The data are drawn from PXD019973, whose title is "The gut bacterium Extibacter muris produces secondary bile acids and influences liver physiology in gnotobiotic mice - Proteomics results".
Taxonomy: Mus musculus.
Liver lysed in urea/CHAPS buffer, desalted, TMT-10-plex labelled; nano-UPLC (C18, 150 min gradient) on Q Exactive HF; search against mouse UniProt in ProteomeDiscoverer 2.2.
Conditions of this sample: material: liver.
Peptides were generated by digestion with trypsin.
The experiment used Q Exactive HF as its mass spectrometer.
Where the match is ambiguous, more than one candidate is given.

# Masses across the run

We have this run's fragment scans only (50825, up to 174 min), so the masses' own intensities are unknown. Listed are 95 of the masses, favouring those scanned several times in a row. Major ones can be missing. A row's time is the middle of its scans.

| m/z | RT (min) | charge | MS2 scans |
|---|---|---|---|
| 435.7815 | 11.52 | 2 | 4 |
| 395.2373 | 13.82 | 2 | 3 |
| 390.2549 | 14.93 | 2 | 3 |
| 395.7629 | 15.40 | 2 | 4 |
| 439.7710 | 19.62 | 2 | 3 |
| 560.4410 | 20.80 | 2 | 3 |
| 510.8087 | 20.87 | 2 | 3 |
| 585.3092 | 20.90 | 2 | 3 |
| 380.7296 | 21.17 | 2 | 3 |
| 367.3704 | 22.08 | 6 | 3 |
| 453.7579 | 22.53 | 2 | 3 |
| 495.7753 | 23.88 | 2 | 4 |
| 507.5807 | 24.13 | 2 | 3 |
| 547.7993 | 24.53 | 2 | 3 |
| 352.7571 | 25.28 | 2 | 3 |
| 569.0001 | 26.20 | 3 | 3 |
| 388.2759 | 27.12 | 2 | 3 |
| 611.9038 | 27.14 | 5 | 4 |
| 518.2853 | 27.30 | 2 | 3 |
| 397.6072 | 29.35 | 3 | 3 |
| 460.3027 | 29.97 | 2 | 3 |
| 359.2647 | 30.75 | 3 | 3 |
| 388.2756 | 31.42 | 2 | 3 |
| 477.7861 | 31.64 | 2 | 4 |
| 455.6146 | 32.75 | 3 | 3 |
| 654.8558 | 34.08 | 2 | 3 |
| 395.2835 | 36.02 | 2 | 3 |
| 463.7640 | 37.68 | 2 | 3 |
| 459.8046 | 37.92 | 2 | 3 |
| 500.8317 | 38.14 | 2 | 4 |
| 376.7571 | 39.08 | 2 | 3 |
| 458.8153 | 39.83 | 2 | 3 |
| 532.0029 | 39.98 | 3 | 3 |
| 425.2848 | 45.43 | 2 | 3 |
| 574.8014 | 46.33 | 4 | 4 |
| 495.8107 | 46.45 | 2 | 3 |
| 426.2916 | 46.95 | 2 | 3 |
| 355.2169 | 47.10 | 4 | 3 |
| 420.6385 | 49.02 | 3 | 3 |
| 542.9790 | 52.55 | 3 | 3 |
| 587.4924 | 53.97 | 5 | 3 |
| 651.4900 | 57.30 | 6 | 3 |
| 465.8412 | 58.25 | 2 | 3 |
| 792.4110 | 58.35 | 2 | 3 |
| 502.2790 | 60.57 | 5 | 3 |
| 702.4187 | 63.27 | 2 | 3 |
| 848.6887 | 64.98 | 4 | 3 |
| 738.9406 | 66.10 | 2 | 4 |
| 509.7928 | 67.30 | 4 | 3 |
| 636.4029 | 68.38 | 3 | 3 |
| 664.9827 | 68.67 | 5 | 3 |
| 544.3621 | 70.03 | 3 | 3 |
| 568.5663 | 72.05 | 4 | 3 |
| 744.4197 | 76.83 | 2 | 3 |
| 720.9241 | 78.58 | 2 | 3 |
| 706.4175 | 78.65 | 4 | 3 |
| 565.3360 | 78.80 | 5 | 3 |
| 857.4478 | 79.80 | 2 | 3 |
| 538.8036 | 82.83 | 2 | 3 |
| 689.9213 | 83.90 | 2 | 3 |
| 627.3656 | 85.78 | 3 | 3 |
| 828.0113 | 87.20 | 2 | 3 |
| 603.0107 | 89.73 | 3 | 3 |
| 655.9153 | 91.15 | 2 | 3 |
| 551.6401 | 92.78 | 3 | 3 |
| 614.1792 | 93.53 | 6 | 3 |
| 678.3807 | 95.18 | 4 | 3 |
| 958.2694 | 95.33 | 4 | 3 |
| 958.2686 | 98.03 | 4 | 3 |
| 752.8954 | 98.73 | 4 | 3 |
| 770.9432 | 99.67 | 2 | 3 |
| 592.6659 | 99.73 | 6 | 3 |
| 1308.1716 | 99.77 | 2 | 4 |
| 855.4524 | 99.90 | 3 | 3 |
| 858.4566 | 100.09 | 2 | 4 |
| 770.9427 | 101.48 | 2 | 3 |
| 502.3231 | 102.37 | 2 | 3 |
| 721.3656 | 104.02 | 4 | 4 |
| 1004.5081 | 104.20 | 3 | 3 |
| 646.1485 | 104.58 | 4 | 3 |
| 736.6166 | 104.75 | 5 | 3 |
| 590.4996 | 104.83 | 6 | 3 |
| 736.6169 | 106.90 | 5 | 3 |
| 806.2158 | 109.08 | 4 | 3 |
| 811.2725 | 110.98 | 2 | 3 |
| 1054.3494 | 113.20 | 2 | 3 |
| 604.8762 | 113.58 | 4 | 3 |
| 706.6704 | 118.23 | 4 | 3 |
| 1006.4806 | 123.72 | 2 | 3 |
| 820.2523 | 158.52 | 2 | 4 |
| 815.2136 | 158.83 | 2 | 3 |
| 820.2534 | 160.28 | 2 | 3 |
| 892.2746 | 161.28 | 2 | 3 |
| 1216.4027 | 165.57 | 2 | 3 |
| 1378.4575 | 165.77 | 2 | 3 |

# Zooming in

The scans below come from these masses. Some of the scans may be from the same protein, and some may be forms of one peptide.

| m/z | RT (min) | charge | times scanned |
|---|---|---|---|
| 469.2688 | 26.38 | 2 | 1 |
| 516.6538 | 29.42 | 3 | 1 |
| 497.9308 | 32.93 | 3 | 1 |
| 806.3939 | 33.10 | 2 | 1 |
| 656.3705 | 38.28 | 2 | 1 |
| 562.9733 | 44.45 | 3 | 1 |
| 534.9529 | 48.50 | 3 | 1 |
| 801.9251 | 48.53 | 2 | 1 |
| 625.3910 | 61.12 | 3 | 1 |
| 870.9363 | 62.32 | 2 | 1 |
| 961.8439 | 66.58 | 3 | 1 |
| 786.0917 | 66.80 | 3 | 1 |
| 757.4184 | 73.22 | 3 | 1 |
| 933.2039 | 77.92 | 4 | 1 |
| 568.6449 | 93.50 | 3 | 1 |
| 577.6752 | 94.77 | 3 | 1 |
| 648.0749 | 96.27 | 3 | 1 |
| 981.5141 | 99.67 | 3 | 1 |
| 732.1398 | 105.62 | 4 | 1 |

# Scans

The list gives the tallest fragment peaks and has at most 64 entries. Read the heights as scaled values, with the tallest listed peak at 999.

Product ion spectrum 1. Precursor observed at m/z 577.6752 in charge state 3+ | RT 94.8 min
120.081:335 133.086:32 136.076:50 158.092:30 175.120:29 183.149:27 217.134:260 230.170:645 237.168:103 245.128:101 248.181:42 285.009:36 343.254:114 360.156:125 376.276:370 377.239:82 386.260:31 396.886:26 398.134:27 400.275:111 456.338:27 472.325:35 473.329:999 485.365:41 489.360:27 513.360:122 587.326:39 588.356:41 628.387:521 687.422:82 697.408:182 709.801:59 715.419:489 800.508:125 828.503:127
Rank 1: (+229.16)-LGLDSLAPFDPK(+229.16)
Probability correct: 99%
Ion assignments:
* 120.08 = imm(F)
* 217.13 = int(PF-CO)
* 230.17 = intact tag
* 237.17 = y2++
* 245.13 = int(PF)
* 343.25 = b1
* 360.16 = int(PFD)
* 376.28 = y1
* 400.28 = b2
* 473.33 = y2
* 485.37 = a3
* 513.36 = b3
* 588.36 = y3
* 628.39 = b4
* 687.42 = a5
* 697.41 = b5-H2O
* 715.42 = b5
* 800.51 = a6
* 828.50 = b6

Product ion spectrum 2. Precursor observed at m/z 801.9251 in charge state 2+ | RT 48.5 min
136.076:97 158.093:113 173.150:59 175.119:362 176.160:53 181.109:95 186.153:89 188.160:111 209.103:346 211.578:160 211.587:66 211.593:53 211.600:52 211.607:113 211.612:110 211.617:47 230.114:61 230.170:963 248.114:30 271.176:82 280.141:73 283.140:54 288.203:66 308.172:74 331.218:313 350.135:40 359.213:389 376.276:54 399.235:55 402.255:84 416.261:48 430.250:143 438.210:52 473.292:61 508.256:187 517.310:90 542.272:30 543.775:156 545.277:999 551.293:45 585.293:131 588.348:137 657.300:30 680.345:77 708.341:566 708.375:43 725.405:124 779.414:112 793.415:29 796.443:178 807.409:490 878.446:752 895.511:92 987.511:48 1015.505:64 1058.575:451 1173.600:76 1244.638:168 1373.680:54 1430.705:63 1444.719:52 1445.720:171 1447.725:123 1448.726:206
Rank 1: (+229.16)-EADYVAHATQLR
Probability correct: 99%
Ion assignments:
* 136.08 = imm(Y)
* 158.09 = y1-NH3
* 175.12 = y1
* 181.11 = int(AH-CO)
* 209.10 = int(AH)
* 230.11 = int(TQ)
* 230.17 = intact tag
* 271.18 = y2-NH3
* 280.14 = int(AHA)
* 288.20 = y2
* 308.17 = int(VAH)
* 331.22 = a1
* 350.14 = int(ADY)
* 359.21 = b1
* 399.24 = y3-NH3
* 402.26 = a2
* 416.26 = y3
* 430.25 = b2
* 438.21 = int(HATQ)
* 508.26 = b7++
* 517.31 = y4
* 543.78 = b8++
* 545.28 = b3
* 585.29 = b9-H2O++
* 588.35 = y5
* 680.35 = a4
* 708.34 = b4
* 708.38 = y6-NH3
* 725.41 = y6
* 779.41 = y7-NH3
* 793.42 = precursor-NH3++
* 796.44 = y7
* 807.41 = b5
* 878.45 = b6
* 895.51 = y8
* 987.51 = a7
* 1015.51 = b7
* 1058.58 = y9
* 1173.60 = y10
* 1244.64 = y11

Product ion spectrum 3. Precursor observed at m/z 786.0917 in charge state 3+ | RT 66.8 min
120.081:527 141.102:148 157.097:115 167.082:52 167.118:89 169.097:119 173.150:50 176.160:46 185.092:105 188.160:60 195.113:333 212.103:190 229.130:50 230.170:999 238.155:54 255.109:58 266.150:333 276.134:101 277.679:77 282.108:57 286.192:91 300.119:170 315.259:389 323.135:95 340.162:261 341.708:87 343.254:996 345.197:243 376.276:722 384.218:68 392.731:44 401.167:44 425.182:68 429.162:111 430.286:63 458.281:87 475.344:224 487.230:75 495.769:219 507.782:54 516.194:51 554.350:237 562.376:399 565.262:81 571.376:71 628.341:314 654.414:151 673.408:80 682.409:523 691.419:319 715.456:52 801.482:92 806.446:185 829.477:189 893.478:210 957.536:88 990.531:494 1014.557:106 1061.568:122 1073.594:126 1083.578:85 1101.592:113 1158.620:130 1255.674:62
Rank 1: (+229.16)-IPNQFQGSPPAPSDESVK(+229.16)
Probability correct: 99%
Ion assignments:
* 120.08 = imm(F)
* 141.10 = int(PA-CO)
* 157.10 = int(SP-CO)
* 167.08 = int(SP-H2O)
* 167.12 = int(PP-CO)
* 169.10 = int(PA)
* 185.09 = int(SP)
* 195.11 = int(PP)
* 212.10 = int(PN)
* 230.17 = intact tag
* 266.15 = int(PPA)
* 276.13 = int(QF)
* 282.11 = int(PSD-H2O)
* 300.12 = int(PSD)
* 315.26 = a1
* 340.16 = int(PNQ)
* 343.25 = b1
* 376.28 = y1
* 429.16 = int(PSDE)
* 475.34 = y2
* 487.23 = int(PNQF)
* 495.77 = y7++
* 516.19 = int(PSDES)
* 554.35 = b3
* 562.38 = y3
* 565.26 = int(PPAPSD)
* 628.34 = y10++
* 654.41 = a4
* 673.41 = y4-H2O
* 682.41 = b4
* 691.42 = y4
* 801.48 = a5
* 806.45 = y5
* 829.48 = b5
* 893.48 = y6
* 957.54 = b6
* 990.53 = y7
* 1014.56 = b7
* 1061.57 = y8
* 1073.59 = a8
* 1083.58 = b8-H2O
* 1101.59 = b8
* 1158.62 = y9
* 1255.67 = y10

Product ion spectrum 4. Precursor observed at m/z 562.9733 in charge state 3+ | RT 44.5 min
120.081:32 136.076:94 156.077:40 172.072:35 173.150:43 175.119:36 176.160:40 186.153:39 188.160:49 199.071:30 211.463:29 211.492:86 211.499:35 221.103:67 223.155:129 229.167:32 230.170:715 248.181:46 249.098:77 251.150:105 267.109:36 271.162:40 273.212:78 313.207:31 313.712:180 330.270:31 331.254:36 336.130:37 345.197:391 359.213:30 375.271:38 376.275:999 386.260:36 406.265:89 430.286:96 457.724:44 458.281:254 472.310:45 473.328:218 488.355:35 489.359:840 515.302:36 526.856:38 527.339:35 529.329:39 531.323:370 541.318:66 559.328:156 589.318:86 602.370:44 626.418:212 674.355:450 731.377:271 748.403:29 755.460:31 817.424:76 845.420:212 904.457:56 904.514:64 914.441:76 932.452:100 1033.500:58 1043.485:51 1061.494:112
Rank 1: (+229.16)-DITDGNSEHLK(+229.16)
Probability correct: 99%
Ion assignments:
* 172.07 = int(GN)
* 223.16 = int(HL-CO)
* 230.17 = intact tag
* 249.10 = int(EH-H2O)
* 251.15 = int(HL)
* 267.11 = int(EH)
* 313.71 = y3++
* 345.20 = b1
* 376.28 = y1
* 430.29 = a2
* 458.28 = b2
* 489.36 = y2
* 541.32 = b3-H2O
* 559.33 = b3
* 626.42 = y3
* 674.36 = b4
* 731.38 = b5
* 755.46 = y4
* 817.42 = a6
* 845.42 = b6
* 904.46 = a7
* 914.44 = b7-H2O
* 932.45 = b7
* 1033.50 = a8
* 1043.49 = b8-H2O
* 1061.49 = b8

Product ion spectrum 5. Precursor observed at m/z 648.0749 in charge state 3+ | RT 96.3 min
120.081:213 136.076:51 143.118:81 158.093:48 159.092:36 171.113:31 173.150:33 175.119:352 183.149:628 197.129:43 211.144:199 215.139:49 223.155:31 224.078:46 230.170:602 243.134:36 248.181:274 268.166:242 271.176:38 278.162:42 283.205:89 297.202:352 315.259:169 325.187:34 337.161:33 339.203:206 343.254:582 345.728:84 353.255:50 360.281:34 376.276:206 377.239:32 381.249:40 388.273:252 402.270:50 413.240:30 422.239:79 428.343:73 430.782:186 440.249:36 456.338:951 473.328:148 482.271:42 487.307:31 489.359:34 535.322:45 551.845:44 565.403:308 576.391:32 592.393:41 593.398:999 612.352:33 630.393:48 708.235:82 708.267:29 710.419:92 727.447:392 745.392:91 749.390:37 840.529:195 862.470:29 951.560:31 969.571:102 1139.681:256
Rank 1: (+229.16)-LLHPLGIELPLQTLR
Probability correct: 99%
Ion assignments:
* 143.12 = int(LG-CO)
* 158.09 = y1-NH3
* 171.11 = int(LG)
* 175.12 = y1
* 183.15 = int(PL-CO)
* 197.13 = int(TL-H2O)
* 211.14 = int(PL)
* 215.14 = int(TL)
* 230.17 = intact tag
* 243.13 = int(IE)
* 268.17 = int(PLG)
* 271.18 = y2-NH3
* 297.20 = b3++
* 315.26 = a1
* 339.20 = int(PLQ)
* 343.25 = b1
* 345.73 = b4++
* 381.25 = int(PLGI)
* 402.27 = b5++
* 413.24 = int(LGIE)
* 428.34 = a2
* 430.78 = b6++
* 440.25 = int(PLQT)
* 456.34 = b2
* 551.85 = b8++
* 565.40 = a3
* 593.40 = b3
* 630.39 = y5
* 710.42 = y6-NH3
* 727.45 = y6
* 840.53 = y7
* 951.56 = y8-H2O
* 969.57 = y8
* 1139.68 = y10

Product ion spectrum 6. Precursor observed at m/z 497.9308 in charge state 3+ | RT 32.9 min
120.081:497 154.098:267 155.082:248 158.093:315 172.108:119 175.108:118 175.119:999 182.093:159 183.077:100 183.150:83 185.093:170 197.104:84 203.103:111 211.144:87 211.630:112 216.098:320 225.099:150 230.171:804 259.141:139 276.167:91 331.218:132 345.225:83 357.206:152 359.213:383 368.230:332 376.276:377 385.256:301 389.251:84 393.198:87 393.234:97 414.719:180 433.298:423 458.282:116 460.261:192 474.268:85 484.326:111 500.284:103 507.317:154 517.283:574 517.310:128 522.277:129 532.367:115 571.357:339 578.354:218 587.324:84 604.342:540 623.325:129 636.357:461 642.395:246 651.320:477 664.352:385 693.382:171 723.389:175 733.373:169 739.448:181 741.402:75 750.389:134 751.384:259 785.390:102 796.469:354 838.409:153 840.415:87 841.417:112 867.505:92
Rank 1: (+229.16)-ETGFSHSQITR
Probability correct: 99%
Ion assignments:
* 120.08 = imm(F)
* 158.09 = y1-NH3
* 175.12 = y1
* 230.17 = intact tag
* 259.14 = y2-NH3
* 276.17 = y2
* 331.22 = a1
* 359.21 = b1
* 389.25 = y3
* 414.72 = y7++
* 460.26 = b2
* 500.28 = y4-NH3
* 517.28 = b3
* 517.31 = y4
* 604.34 = y5
* 636.36 = a4
* 664.35 = b4
* 723.39 = y6-H2O
* 733.37 = b5-H2O
* 741.40 = y6
* 751.38 = b5

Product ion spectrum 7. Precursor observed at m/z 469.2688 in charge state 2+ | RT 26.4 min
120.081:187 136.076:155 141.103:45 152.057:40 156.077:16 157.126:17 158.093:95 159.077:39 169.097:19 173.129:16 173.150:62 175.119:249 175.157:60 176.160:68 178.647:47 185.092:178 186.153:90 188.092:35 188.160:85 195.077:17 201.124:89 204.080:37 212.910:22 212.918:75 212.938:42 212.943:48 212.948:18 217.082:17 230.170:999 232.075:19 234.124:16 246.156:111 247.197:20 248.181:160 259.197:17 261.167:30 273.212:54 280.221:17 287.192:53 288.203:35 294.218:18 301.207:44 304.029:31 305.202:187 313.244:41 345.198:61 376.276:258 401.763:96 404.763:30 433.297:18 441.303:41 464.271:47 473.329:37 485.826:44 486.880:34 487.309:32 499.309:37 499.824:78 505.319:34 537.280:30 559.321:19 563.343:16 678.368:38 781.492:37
Rank 1: none found

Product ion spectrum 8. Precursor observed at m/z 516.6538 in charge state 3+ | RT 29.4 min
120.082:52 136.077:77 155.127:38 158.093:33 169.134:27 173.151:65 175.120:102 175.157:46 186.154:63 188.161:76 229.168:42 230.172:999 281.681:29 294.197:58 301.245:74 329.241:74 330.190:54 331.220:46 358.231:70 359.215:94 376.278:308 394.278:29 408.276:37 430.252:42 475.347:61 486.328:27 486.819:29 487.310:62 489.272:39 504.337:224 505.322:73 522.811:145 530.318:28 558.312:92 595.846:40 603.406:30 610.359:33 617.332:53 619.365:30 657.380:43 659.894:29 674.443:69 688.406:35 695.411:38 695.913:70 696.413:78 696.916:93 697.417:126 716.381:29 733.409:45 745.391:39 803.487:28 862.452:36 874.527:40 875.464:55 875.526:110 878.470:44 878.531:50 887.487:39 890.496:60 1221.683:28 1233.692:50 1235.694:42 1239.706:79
Rank 1: (+229.16)-VK(+229.16)ENDQK(+229.16)
Probability correct: 90%
Ion assignments:
* 230.17 = intact tag
* 301.25 = a1
* 329.24 = b1
* 376.28 = y1
* 408.28 = b3++
* 486.33 = y2-H2O
* 487.31 = y2-NH3
* 504.34 = y2
* 522.81 = b5++
* 610.36 = y6++
* 619.37 = y3
* 716.38 = y4-NH3
* 733.41 = y4
* 862.45 = y5

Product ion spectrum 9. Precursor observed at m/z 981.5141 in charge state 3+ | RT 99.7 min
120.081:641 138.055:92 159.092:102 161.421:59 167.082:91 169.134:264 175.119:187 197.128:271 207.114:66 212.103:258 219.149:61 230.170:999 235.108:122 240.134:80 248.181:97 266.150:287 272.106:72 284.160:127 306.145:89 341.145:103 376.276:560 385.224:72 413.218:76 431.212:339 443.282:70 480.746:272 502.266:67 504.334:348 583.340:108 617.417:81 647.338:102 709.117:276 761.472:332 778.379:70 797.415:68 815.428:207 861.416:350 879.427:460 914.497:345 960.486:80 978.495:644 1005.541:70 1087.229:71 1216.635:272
Rank 1: (+229.16)-GVGM(+15.99)GMTVPVSFAVFPNEDGSLQK(+229.16) as its M+1 isotope
Probability correct: 85%
Ion assignments:
* 120.08 = imm(F)
* 169.13 = int(VP-CO)
* 197.13 = int(VP)
* 207.11 = int(SF-CO)
* 212.10 = int(PN)
* 230.17 = intact tag
* 235.11 = int(SF)
* 266.15 = int(PVS-H2O)
* 284.16 = int(PVS)
* 306.15 = int(SFA)
* 341.15 = int(PNE)
* 376.28 = y1
* 443.28 = b3
* 502.27 = int(PVSFA)
* 504.33 = y2
* 583.34 = b5-CH4SO
* 617.42 = y3
* 647.34 = b5
* 761.47 = y5
* 778.38 = b6
* 815.43 = b7-CH4SO
* 861.42 = b7-H2O
* 879.43 = b7
* 914.50 = b8-CH4SO
* 960.49 = b8-H2O
* 978.50 = b8
* 1005.54 = y7
* 1216.64 = y9

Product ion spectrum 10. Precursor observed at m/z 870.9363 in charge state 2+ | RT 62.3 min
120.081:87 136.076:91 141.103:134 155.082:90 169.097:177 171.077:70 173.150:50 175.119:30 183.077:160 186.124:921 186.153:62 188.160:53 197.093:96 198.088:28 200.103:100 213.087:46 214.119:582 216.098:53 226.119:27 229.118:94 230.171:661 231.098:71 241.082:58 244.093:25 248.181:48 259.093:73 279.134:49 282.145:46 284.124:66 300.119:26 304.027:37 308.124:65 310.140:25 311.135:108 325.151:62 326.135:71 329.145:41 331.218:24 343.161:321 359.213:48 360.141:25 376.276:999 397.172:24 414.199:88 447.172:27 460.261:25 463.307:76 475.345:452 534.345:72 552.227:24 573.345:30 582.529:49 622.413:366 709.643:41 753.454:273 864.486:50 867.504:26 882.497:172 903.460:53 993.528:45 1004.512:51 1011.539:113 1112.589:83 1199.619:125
Rank 1: NVEAQSTEEMFVK(+229.16)
Probability correct: 99%
Ion assignments:
* 120.08 = imm(F)
* 186.12 = a2
* 197.09 = b2-NH3
* 198.09 = int(QS-H2O)
* 200.10 = int(AQ)
* 213.09 = int(TE-H2O)
* 214.12 = b2
* 216.10 = int(QS)
* 229.12 = int(VE)
* 230.17 = intact tag
* 231.10 = int(TE)
* 241.08 = int(EE-H2O)
* 259.09 = int(EE)
* 311.14 = int(EAQ-H2O)
* 325.15 = b3-H2O
* 326.14 = b3-NH3
* 329.15 = int(EAQ)
* 343.16 = b3
* 360.14 = int(TEE)
* 376.28 = y1
* 397.17 = b4-NH3
* 414.20 = b4
* 447.17 = int(STEE)
* 475.35 = y2
* 622.41 = y3
* 753.45 = y4
* 864.49 = y5-H2O
* 882.50 = y5
* 993.53 = y6-H2O
* 1011.54 = y6
* 1112.59 = y7
* 1199.62 = y8

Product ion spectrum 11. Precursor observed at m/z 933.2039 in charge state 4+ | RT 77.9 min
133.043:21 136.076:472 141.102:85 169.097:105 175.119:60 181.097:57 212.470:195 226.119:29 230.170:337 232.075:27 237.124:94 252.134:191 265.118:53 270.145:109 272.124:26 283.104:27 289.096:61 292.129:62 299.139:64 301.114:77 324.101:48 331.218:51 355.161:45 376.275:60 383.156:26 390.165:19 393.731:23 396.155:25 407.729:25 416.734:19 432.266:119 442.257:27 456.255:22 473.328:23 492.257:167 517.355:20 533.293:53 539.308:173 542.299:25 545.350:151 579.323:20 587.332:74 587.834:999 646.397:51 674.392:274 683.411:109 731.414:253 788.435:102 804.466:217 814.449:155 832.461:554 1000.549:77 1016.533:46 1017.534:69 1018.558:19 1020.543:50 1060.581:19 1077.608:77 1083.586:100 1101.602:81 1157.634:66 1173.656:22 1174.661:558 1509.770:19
Rank 1: (+229.16)-TTLEGTPATYQGDVYYC(+57.02)AGYDPPMK(+229.16)PYGR
Probability correct: 90%
Ion assignments:
* 133.04 = imm(C(cam))
* 136.08 = imm(Y)
* 141.10 = int(PA-CO)
* 169.10 = int(PA)
* 175.12 = y1
* 230.17 = intact tag
* 232.08 = int(C(+57.02)A)
* 237.12 = int(TY-CO)
* 252.13 = int(TPA-H2O)
* 265.12 = int(TY)
* 270.15 = int(TPA)
* 272.12 = int(GDV)
* 289.10 = int(C(+57.02)AG)
* 292.13 = int(YQ)
* 301.11 = int(QGD)
* 324.10 = int(YC(+57.02))
* 331.22 = b1
* 432.27 = b2
* 492.26 = y4
* 517.36 = a3
* 539.31 = y7++
* 545.35 = b3
* 579.32 = y8-NH3++
* 587.83 = y8++
* 646.40 = a4
* 674.39 = b4
* 683.41 = int(PPMK(+229.16))
* 731.41 = b5
* 804.47 = a6
* 814.45 = b6-H2O
* 832.46 = b6
* 1000.55 = b8
* 1060.58 = y7-NH3
* 1077.61 = y7
* 1083.59 = b9-H2O
* 1101.60 = b9
* 1157.63 = y8-NH3
* 1174.66 = y8
* 1509.77 = y11

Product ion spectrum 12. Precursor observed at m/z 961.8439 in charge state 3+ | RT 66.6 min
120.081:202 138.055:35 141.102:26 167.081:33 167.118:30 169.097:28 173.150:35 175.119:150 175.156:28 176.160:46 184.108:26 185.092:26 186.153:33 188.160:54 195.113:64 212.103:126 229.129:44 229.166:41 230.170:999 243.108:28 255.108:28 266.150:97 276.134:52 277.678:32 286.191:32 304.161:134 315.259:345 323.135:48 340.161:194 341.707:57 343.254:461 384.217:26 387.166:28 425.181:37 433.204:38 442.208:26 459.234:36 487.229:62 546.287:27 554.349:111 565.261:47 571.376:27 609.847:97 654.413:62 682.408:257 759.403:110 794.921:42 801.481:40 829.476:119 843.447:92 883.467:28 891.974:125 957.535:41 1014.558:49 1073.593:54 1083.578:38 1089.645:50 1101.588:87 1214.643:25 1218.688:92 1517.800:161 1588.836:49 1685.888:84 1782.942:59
Against scan 3, this peptide measures about 527.26 Da heavier. Recurring here: scan 3's b1, b3, b4, b5, b6, b7 and b8. Shifted by that mass, divided by the ion's charge: that scan's y3 to 1089.65 (y7 here), y4 to 1218.69 (y8 here), y7 to 1517.80 (y11 here), y7++ to 759.40 (y11++ here), y8 to 1588.84 (y12 here).
Rank 1: (+229.16)-IPNQFQGSPPAPSDESVK(+229.16)IEER
Probability correct: 99%
Ion assignments:
* 120.08 = imm(F)
* 141.10 = int(PA-CO)
* 167.08 = int(SP-H2O)
* 167.12 = int(PP-CO)
* 169.10 = int(PA)
* 175.12 = y1
* 184.11 = int(PN-CO)
* 185.09 = int(SP)
* 195.11 = int(PP)
* 212.10 = int(PN)
* 230.17 = intact tag
* 243.11 = int(NQ)
* 266.15 = int(PPA)
* 276.13 = int(QF)
* 304.16 = y2
* 315.26 = a1
* 340.16 = int(PNQ)
* 343.25 = b1
* 433.20 = y3
* 487.23 = int(PNQF)
* 546.29 = y4
* 554.35 = b3
* 565.26 = int(PPAPSD)
* 609.85 = y8++
* 654.41 = a4
* 682.41 = b4
* 759.40 = y11++
* 794.92 = y12++
* 801.48 = a5
* 829.48 = b5
* 843.45 = y13++
* 883.47 = y14-NH3++
* 891.97 = y14++
* 957.54 = b6
* 1014.56 = b7
* 1073.59 = a8
* 1083.58 = b8-H2O
* 1089.65 = y7
* 1101.59 = b8
* 1218.69 = y8
* 1517.80 = y11
* 1588.84 = y12
* 1685.89 = y13
* 1782.94 = y14

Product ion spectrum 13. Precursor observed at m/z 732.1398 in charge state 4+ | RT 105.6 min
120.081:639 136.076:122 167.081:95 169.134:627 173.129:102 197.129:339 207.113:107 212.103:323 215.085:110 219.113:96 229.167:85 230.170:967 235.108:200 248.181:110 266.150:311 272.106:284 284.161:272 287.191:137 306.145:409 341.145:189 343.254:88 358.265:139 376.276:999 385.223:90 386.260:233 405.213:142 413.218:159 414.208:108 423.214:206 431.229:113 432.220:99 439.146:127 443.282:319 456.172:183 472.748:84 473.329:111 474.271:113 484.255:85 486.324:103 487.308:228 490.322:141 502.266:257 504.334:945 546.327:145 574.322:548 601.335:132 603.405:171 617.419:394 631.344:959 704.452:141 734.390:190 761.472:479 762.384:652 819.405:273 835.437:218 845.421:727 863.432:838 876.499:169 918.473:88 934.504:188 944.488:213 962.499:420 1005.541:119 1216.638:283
Rank 1: (+229.16)-GVGMGMTVPVSFAVFPNEDGSLQK(+229.16)
Probability correct: 99%
Ion assignments:
* 120.08 = imm(F)
* 169.13 = int(VP-CO)
* 197.13 = int(VP)
* 207.11 = int(SF-CO)
* 212.10 = int(PN)
* 219.11 = int(FA)
* 230.17 = intact tag
* 235.11 = int(SF)
* 266.15 = int(PVS-H2O)
* 284.16 = int(PVS)
* 287.19 = b1
* 306.15 = int(SFA)
* 341.15 = int(PNE)
* 358.27 = a2
* 376.28 = y1
* 386.26 = b2
* 405.21 = int(VSFA)
* 431.23 = int(PVSF)
* 443.28 = b3
* 456.17 = int(PNED)
* 486.32 = y2-H2O
* 487.31 = y2-NH3
* 502.27 = int(PVSFA)
* 504.33 = y2
* 546.33 = a4
* 574.32 = b4
* 601.34 = int(PVSFAV)
* 617.42 = y3
* 631.34 = b5
* 704.45 = y4
* 734.39 = a6
* 761.47 = y5
* 762.38 = b6
* 835.44 = a7
* 845.42 = b7-H2O
* 863.43 = b7
* 876.50 = y6
* 934.50 = a8
* 944.49 = b8-H2O
* 962.50 = b8
* 1005.54 = y7
* 1216.64 = y9

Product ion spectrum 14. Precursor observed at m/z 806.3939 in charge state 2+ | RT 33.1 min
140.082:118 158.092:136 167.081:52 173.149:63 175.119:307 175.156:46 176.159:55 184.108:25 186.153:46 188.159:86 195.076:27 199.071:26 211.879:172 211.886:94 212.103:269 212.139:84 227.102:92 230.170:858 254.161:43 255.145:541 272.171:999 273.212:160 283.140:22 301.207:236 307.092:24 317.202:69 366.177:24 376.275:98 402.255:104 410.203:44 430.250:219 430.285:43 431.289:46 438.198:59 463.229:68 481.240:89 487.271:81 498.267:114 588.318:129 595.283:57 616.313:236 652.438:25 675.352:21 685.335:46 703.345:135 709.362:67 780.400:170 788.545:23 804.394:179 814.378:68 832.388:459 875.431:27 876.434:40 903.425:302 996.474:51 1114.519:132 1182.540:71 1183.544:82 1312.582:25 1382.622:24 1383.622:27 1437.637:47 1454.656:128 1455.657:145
Rank 1: (+229.16)-AEGESEAPNPEPR
Probability correct: 99%
Ion assignments:
* 158.09 = y1-NH3
* 175.12 = y1
* 184.11 = int(PN-CO)
* 212.10 = int(PN)
* 227.10 = int(PE)
* 230.17 = intact tag
* 254.16 = y2-H2O
* 255.15 = y2-NH3
* 272.17 = y2
* 273.21 = a1
* 283.14 = int(APN)
* 301.21 = b1
* 402.26 = a2
* 430.25 = b2
* 438.20 = int(PNPE)
* 481.24 = y4-NH3
* 487.27 = b3
* 498.27 = y4
* 588.32 = a4
* 595.28 = y5-NH3
* 616.31 = b4
* 675.35 = a5
* 685.34 = b5-H2O
* 703.35 = b5
* 709.36 = y6
* 780.40 = y7
* 804.39 = a6
* 814.38 = b6-H2O
* 832.39 = b6
* 875.43 = a7
* 903.43 = b7
* 996.47 = y9
* 1114.52 = b9
* 1182.54 = y11
* 1183.54 = y11 M+1

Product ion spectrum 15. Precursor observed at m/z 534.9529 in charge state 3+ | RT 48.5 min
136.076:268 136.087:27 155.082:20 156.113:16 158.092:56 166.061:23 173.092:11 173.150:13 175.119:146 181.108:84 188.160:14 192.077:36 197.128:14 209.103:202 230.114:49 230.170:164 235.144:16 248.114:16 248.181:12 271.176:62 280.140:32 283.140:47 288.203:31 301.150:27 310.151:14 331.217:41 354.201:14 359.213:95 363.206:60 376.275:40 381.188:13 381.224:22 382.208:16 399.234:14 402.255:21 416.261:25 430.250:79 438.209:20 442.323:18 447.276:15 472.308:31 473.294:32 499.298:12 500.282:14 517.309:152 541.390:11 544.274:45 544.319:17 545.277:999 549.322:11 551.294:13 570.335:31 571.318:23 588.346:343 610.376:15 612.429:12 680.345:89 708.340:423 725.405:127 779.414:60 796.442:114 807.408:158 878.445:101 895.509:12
The same neutral mass as scan 2, at another charge and at about the same time. Shared peaks include that scan's y1, y2, y3, y4, y5, y6, y7 and y8.
Rank 1: (+229.16)-EADYVAHATQLR
Probability correct: 99%
Ion assignments:
* 136.08 = imm(Y)
* 155.08 = int(AT-H2O)
* 158.09 = y1-NH3
* 173.09 = int(AT)
* 175.12 = y1
* 181.11 = int(AH-CO)
* 209.10 = int(AH)
* 230.11 = int(TQ)
* 230.17 = intact tag
* 271.18 = y2-NH3
* 280.14 = int(AHA)
* 283.14 = int(ATQ-H2O)
* 288.20 = y2
* 301.15 = int(ATQ)
* 310.15 = int(HAT)
* 331.22 = a1
* 354.20 = y6-H2O++
* 359.21 = b1
* 363.21 = y6++
* 381.19 = int(AHAT)
* 399.23 = y3-NH3
* 402.26 = a2
* 416.26 = y3
* 430.25 = b2
* 438.21 = int(HATQ)
* 499.30 = y4-H2O
* 500.28 = y4-NH3
* 517.31 = y4
* 545.28 = b3
* 570.34 = y5-H2O
* 571.32 = y5-NH3
* 588.35 = y5
* 680.35 = a4
* 708.34 = b4
* 725.41 = y6
* 779.41 = y7-NH3
* 796.44 = y7
* 807.41 = b5
* 878.45 = b6
* 895.51 = y8

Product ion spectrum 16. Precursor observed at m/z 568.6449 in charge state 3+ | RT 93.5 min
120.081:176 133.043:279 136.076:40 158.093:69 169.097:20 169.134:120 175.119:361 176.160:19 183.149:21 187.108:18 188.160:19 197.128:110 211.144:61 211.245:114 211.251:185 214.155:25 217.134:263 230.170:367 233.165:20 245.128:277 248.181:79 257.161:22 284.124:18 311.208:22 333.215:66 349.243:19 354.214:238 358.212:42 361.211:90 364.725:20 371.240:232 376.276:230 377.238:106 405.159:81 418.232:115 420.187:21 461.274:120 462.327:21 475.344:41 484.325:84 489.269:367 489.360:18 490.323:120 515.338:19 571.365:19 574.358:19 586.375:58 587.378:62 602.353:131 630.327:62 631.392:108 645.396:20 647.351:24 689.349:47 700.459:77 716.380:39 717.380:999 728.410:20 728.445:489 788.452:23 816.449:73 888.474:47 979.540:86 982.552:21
Rank 1: (+229.16)-MGALDVC(+57.02)PFIPVR
Probability correct: 99%
Ion assignments:
* 120.08 = imm(F)
* 133.04 = imm(C(cam))
* 158.09 = y1-NH3
* 169.13 = int(PV-CO)
* 175.12 = y1
* 183.15 = int(IP-CO)
* 197.13 = int(PV)
* 211.14 = int(IP)
* 217.13 = int(PF-CO)
* 230.17 = intact tag
* 245.13 = int(PF)
* 257.16 = y2-NH3
* 333.22 = a1
* 354.21 = y3-NH3
* 358.21 = int(PFI)
* 361.21 = b1
* 364.73 = y6++
* 371.24 = y3
* 405.16 = int(C(+57.02)PF)
* 418.23 = b2
* 461.27 = a3
* 484.33 = y4
* 489.27 = b3
* 574.36 = a4
* 602.35 = b4
* 631.39 = y5
* 717.38 = b5
* 728.45 = y6
* 788.45 = a6
* 816.45 = b6
* 888.47 = y7

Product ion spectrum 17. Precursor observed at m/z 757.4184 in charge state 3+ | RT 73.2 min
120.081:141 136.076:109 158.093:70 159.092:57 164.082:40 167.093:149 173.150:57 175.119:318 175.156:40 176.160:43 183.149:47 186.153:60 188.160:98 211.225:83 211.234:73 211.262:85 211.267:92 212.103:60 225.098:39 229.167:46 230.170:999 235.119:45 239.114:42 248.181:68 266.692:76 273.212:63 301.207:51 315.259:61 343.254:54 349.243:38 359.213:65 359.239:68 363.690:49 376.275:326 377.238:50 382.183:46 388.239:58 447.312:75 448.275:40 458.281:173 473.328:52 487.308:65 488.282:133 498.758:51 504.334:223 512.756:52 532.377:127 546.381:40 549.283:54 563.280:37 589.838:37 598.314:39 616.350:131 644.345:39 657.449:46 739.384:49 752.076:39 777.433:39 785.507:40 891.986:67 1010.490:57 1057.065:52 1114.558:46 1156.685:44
Rank 1: (+229.16)-FATVEVTDK(+229.16)PVDEALR plus a sodium ion in place of a proton (+21.982 Da), site not determined
Probability correct: 40%
Ion assignments:
* 120.08 = imm(F)
* 158.09 = y1-NH3
* 175.12 = y1
* 230.17 = intact tag
* 349.24 = a1
* 359.24 = y3
* 377.24 = b1
* 448.28 = b2
* 488.28 = y4
* 777.43 = b5
* 891.99 = b12++
* 1114.56 = b8
* 1156.69 = y8

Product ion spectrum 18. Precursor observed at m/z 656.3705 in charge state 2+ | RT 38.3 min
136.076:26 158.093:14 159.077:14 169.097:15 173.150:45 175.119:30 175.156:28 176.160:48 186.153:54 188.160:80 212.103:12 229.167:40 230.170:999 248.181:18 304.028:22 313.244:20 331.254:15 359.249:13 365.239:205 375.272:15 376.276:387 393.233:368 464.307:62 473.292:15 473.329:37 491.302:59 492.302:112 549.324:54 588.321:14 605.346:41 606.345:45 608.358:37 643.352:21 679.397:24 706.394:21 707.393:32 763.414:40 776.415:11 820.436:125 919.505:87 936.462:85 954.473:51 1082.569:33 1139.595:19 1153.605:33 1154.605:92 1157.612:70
Rank 1: (+229.16)-YVGGTNDK(+229.16)
Probability correct: 99%
Ion assignments:
* 136.08 = imm(Y)
* 159.08 = int(GT)
* 230.17 = intact tag
* 359.25 = y1-NH3
* 365.24 = a1
* 376.28 = y1
* 393.23 = b1
* 464.31 = a2
* 473.29 = y2-H2O
* 491.30 = y2
* 492.30 = b2
* 549.32 = b3
* 588.32 = y3-NH3
* 605.35 = y3
* 606.35 = b4
* 679.40 = a5
* 706.39 = y4
* 707.39 = b5
* 763.41 = y5
* 820.44 = y6
* 919.51 = y7
* 936.46 = b7

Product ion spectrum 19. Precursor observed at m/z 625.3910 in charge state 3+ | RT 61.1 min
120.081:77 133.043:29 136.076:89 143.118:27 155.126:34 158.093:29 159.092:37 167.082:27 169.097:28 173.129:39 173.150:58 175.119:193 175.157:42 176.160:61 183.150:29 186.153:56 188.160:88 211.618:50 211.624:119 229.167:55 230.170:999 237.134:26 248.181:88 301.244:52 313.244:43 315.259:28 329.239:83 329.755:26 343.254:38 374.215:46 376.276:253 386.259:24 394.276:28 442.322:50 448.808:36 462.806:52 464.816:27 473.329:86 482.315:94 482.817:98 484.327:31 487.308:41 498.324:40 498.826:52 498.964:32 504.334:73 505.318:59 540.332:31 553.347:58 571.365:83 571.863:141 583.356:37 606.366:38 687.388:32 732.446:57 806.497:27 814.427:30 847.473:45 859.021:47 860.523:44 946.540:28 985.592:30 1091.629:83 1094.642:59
Rank 1: (+229.16)-VLEK(+229.16)VDVEQK(+229.16)
Probability correct: 99%
Ion assignments:
* 230.17 = intact tag
* 301.24 = a1
* 329.24 = b1
* 376.28 = y1
* 442.32 = b2
* 464.82 = b4++
* 487.31 = y2-NH3
* 504.33 = y2
* 571.37 = b3
* 571.86 = b6++
* 732.45 = y4
* 847.47 = y5
* 946.54 = y6

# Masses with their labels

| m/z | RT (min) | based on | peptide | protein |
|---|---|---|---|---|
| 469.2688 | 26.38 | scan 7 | unknown | - |
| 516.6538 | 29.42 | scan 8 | (+229.16)-VK(+229.16)ENDQK(+229.16) | Rpl21 |
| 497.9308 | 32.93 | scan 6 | (+229.16)-ETGFSHSQITR | Chp1 |
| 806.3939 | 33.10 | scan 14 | (+229.16)-AEGESEAPNPEPR | Srsf4 |
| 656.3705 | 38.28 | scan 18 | (+229.16)-YVGGTNDK(+229.16) | Hebp1 |
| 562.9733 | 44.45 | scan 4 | (+229.16)-DITDGNSEHLK(+229.16) | Lman2 |
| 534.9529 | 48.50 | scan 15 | (+229.16)-EADYVAHATQLR | Hebp1 |
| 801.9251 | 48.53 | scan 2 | (+229.16)-EADYVAHATQLR | Hebp1 |
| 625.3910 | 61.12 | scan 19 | (+229.16)-VLEK(+229.16)VDVEQK(+229.16) | Chp1 |
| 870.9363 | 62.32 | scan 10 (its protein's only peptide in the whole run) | NVEAQSTEEMFVK(+229.16) | Cd47 (rests on one peptide) |
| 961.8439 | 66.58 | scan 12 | (+229.16)-IPNQFQGSPPAPSDESVK(+229.16)IEER | Hebp1 |
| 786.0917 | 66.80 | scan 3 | (+229.16)-IPNQFQGSPPAPSDESVK(+229.16) | Hebp1 |
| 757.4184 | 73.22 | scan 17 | (+229.16)-FATVEVTDK(+229.16)PVDEALR with a sodium ion in place of a proton (+21.982 Da) (unlocalised) (only a guess) | Hebp1, if the peptide is right |
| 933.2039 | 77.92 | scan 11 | (+229.16)-TTLEGTPATYQGDVYYC(+57.02)AGYDPPMK(+229.16)PYGR | Hebp1 |
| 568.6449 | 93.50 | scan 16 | (+229.16)-MGALDVC(+57.02)PFIPVR | Ftcd |
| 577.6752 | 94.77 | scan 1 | (+229.16)-LGLDSLAPFDPK(+229.16) | Ftcd |
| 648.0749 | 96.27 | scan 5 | (+229.16)-LLHPLGIELPLQTLR | Pipox |
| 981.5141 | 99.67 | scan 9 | (+229.16)-GVGM(+15.99)GMTVPVSFAVFPNEDGSLQK(+229.16) as its M+1 isotope | a variant or close relative of Hebp1 |
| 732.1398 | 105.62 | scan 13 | (+229.16)-GVGMGMTVPVSFAVFPNEDGSLQK(+229.16) | a variant or close relative of Hebp1 |

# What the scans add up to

- Scans 1 and 16: 2 peptides of Formimidoyltransferase-cyclodeaminase (Ftcd, Q91XD4). These scans cover residues 85-97 and 307-318 of its 541 residues.
- Scans 2, 3, 9, 11, 12, 13, 15 and 18: 6 peptides of Heme-binding protein 1 (Hebp1, Q9R257) or of its close relatives. Scan 17 may belong here too.
- Scans 6 and 19: 2 peptides of Calcineurin B homologous protein 1 (Chp1, P61022). These scans cover residues 20-30 and 179-188 of its 195 residues.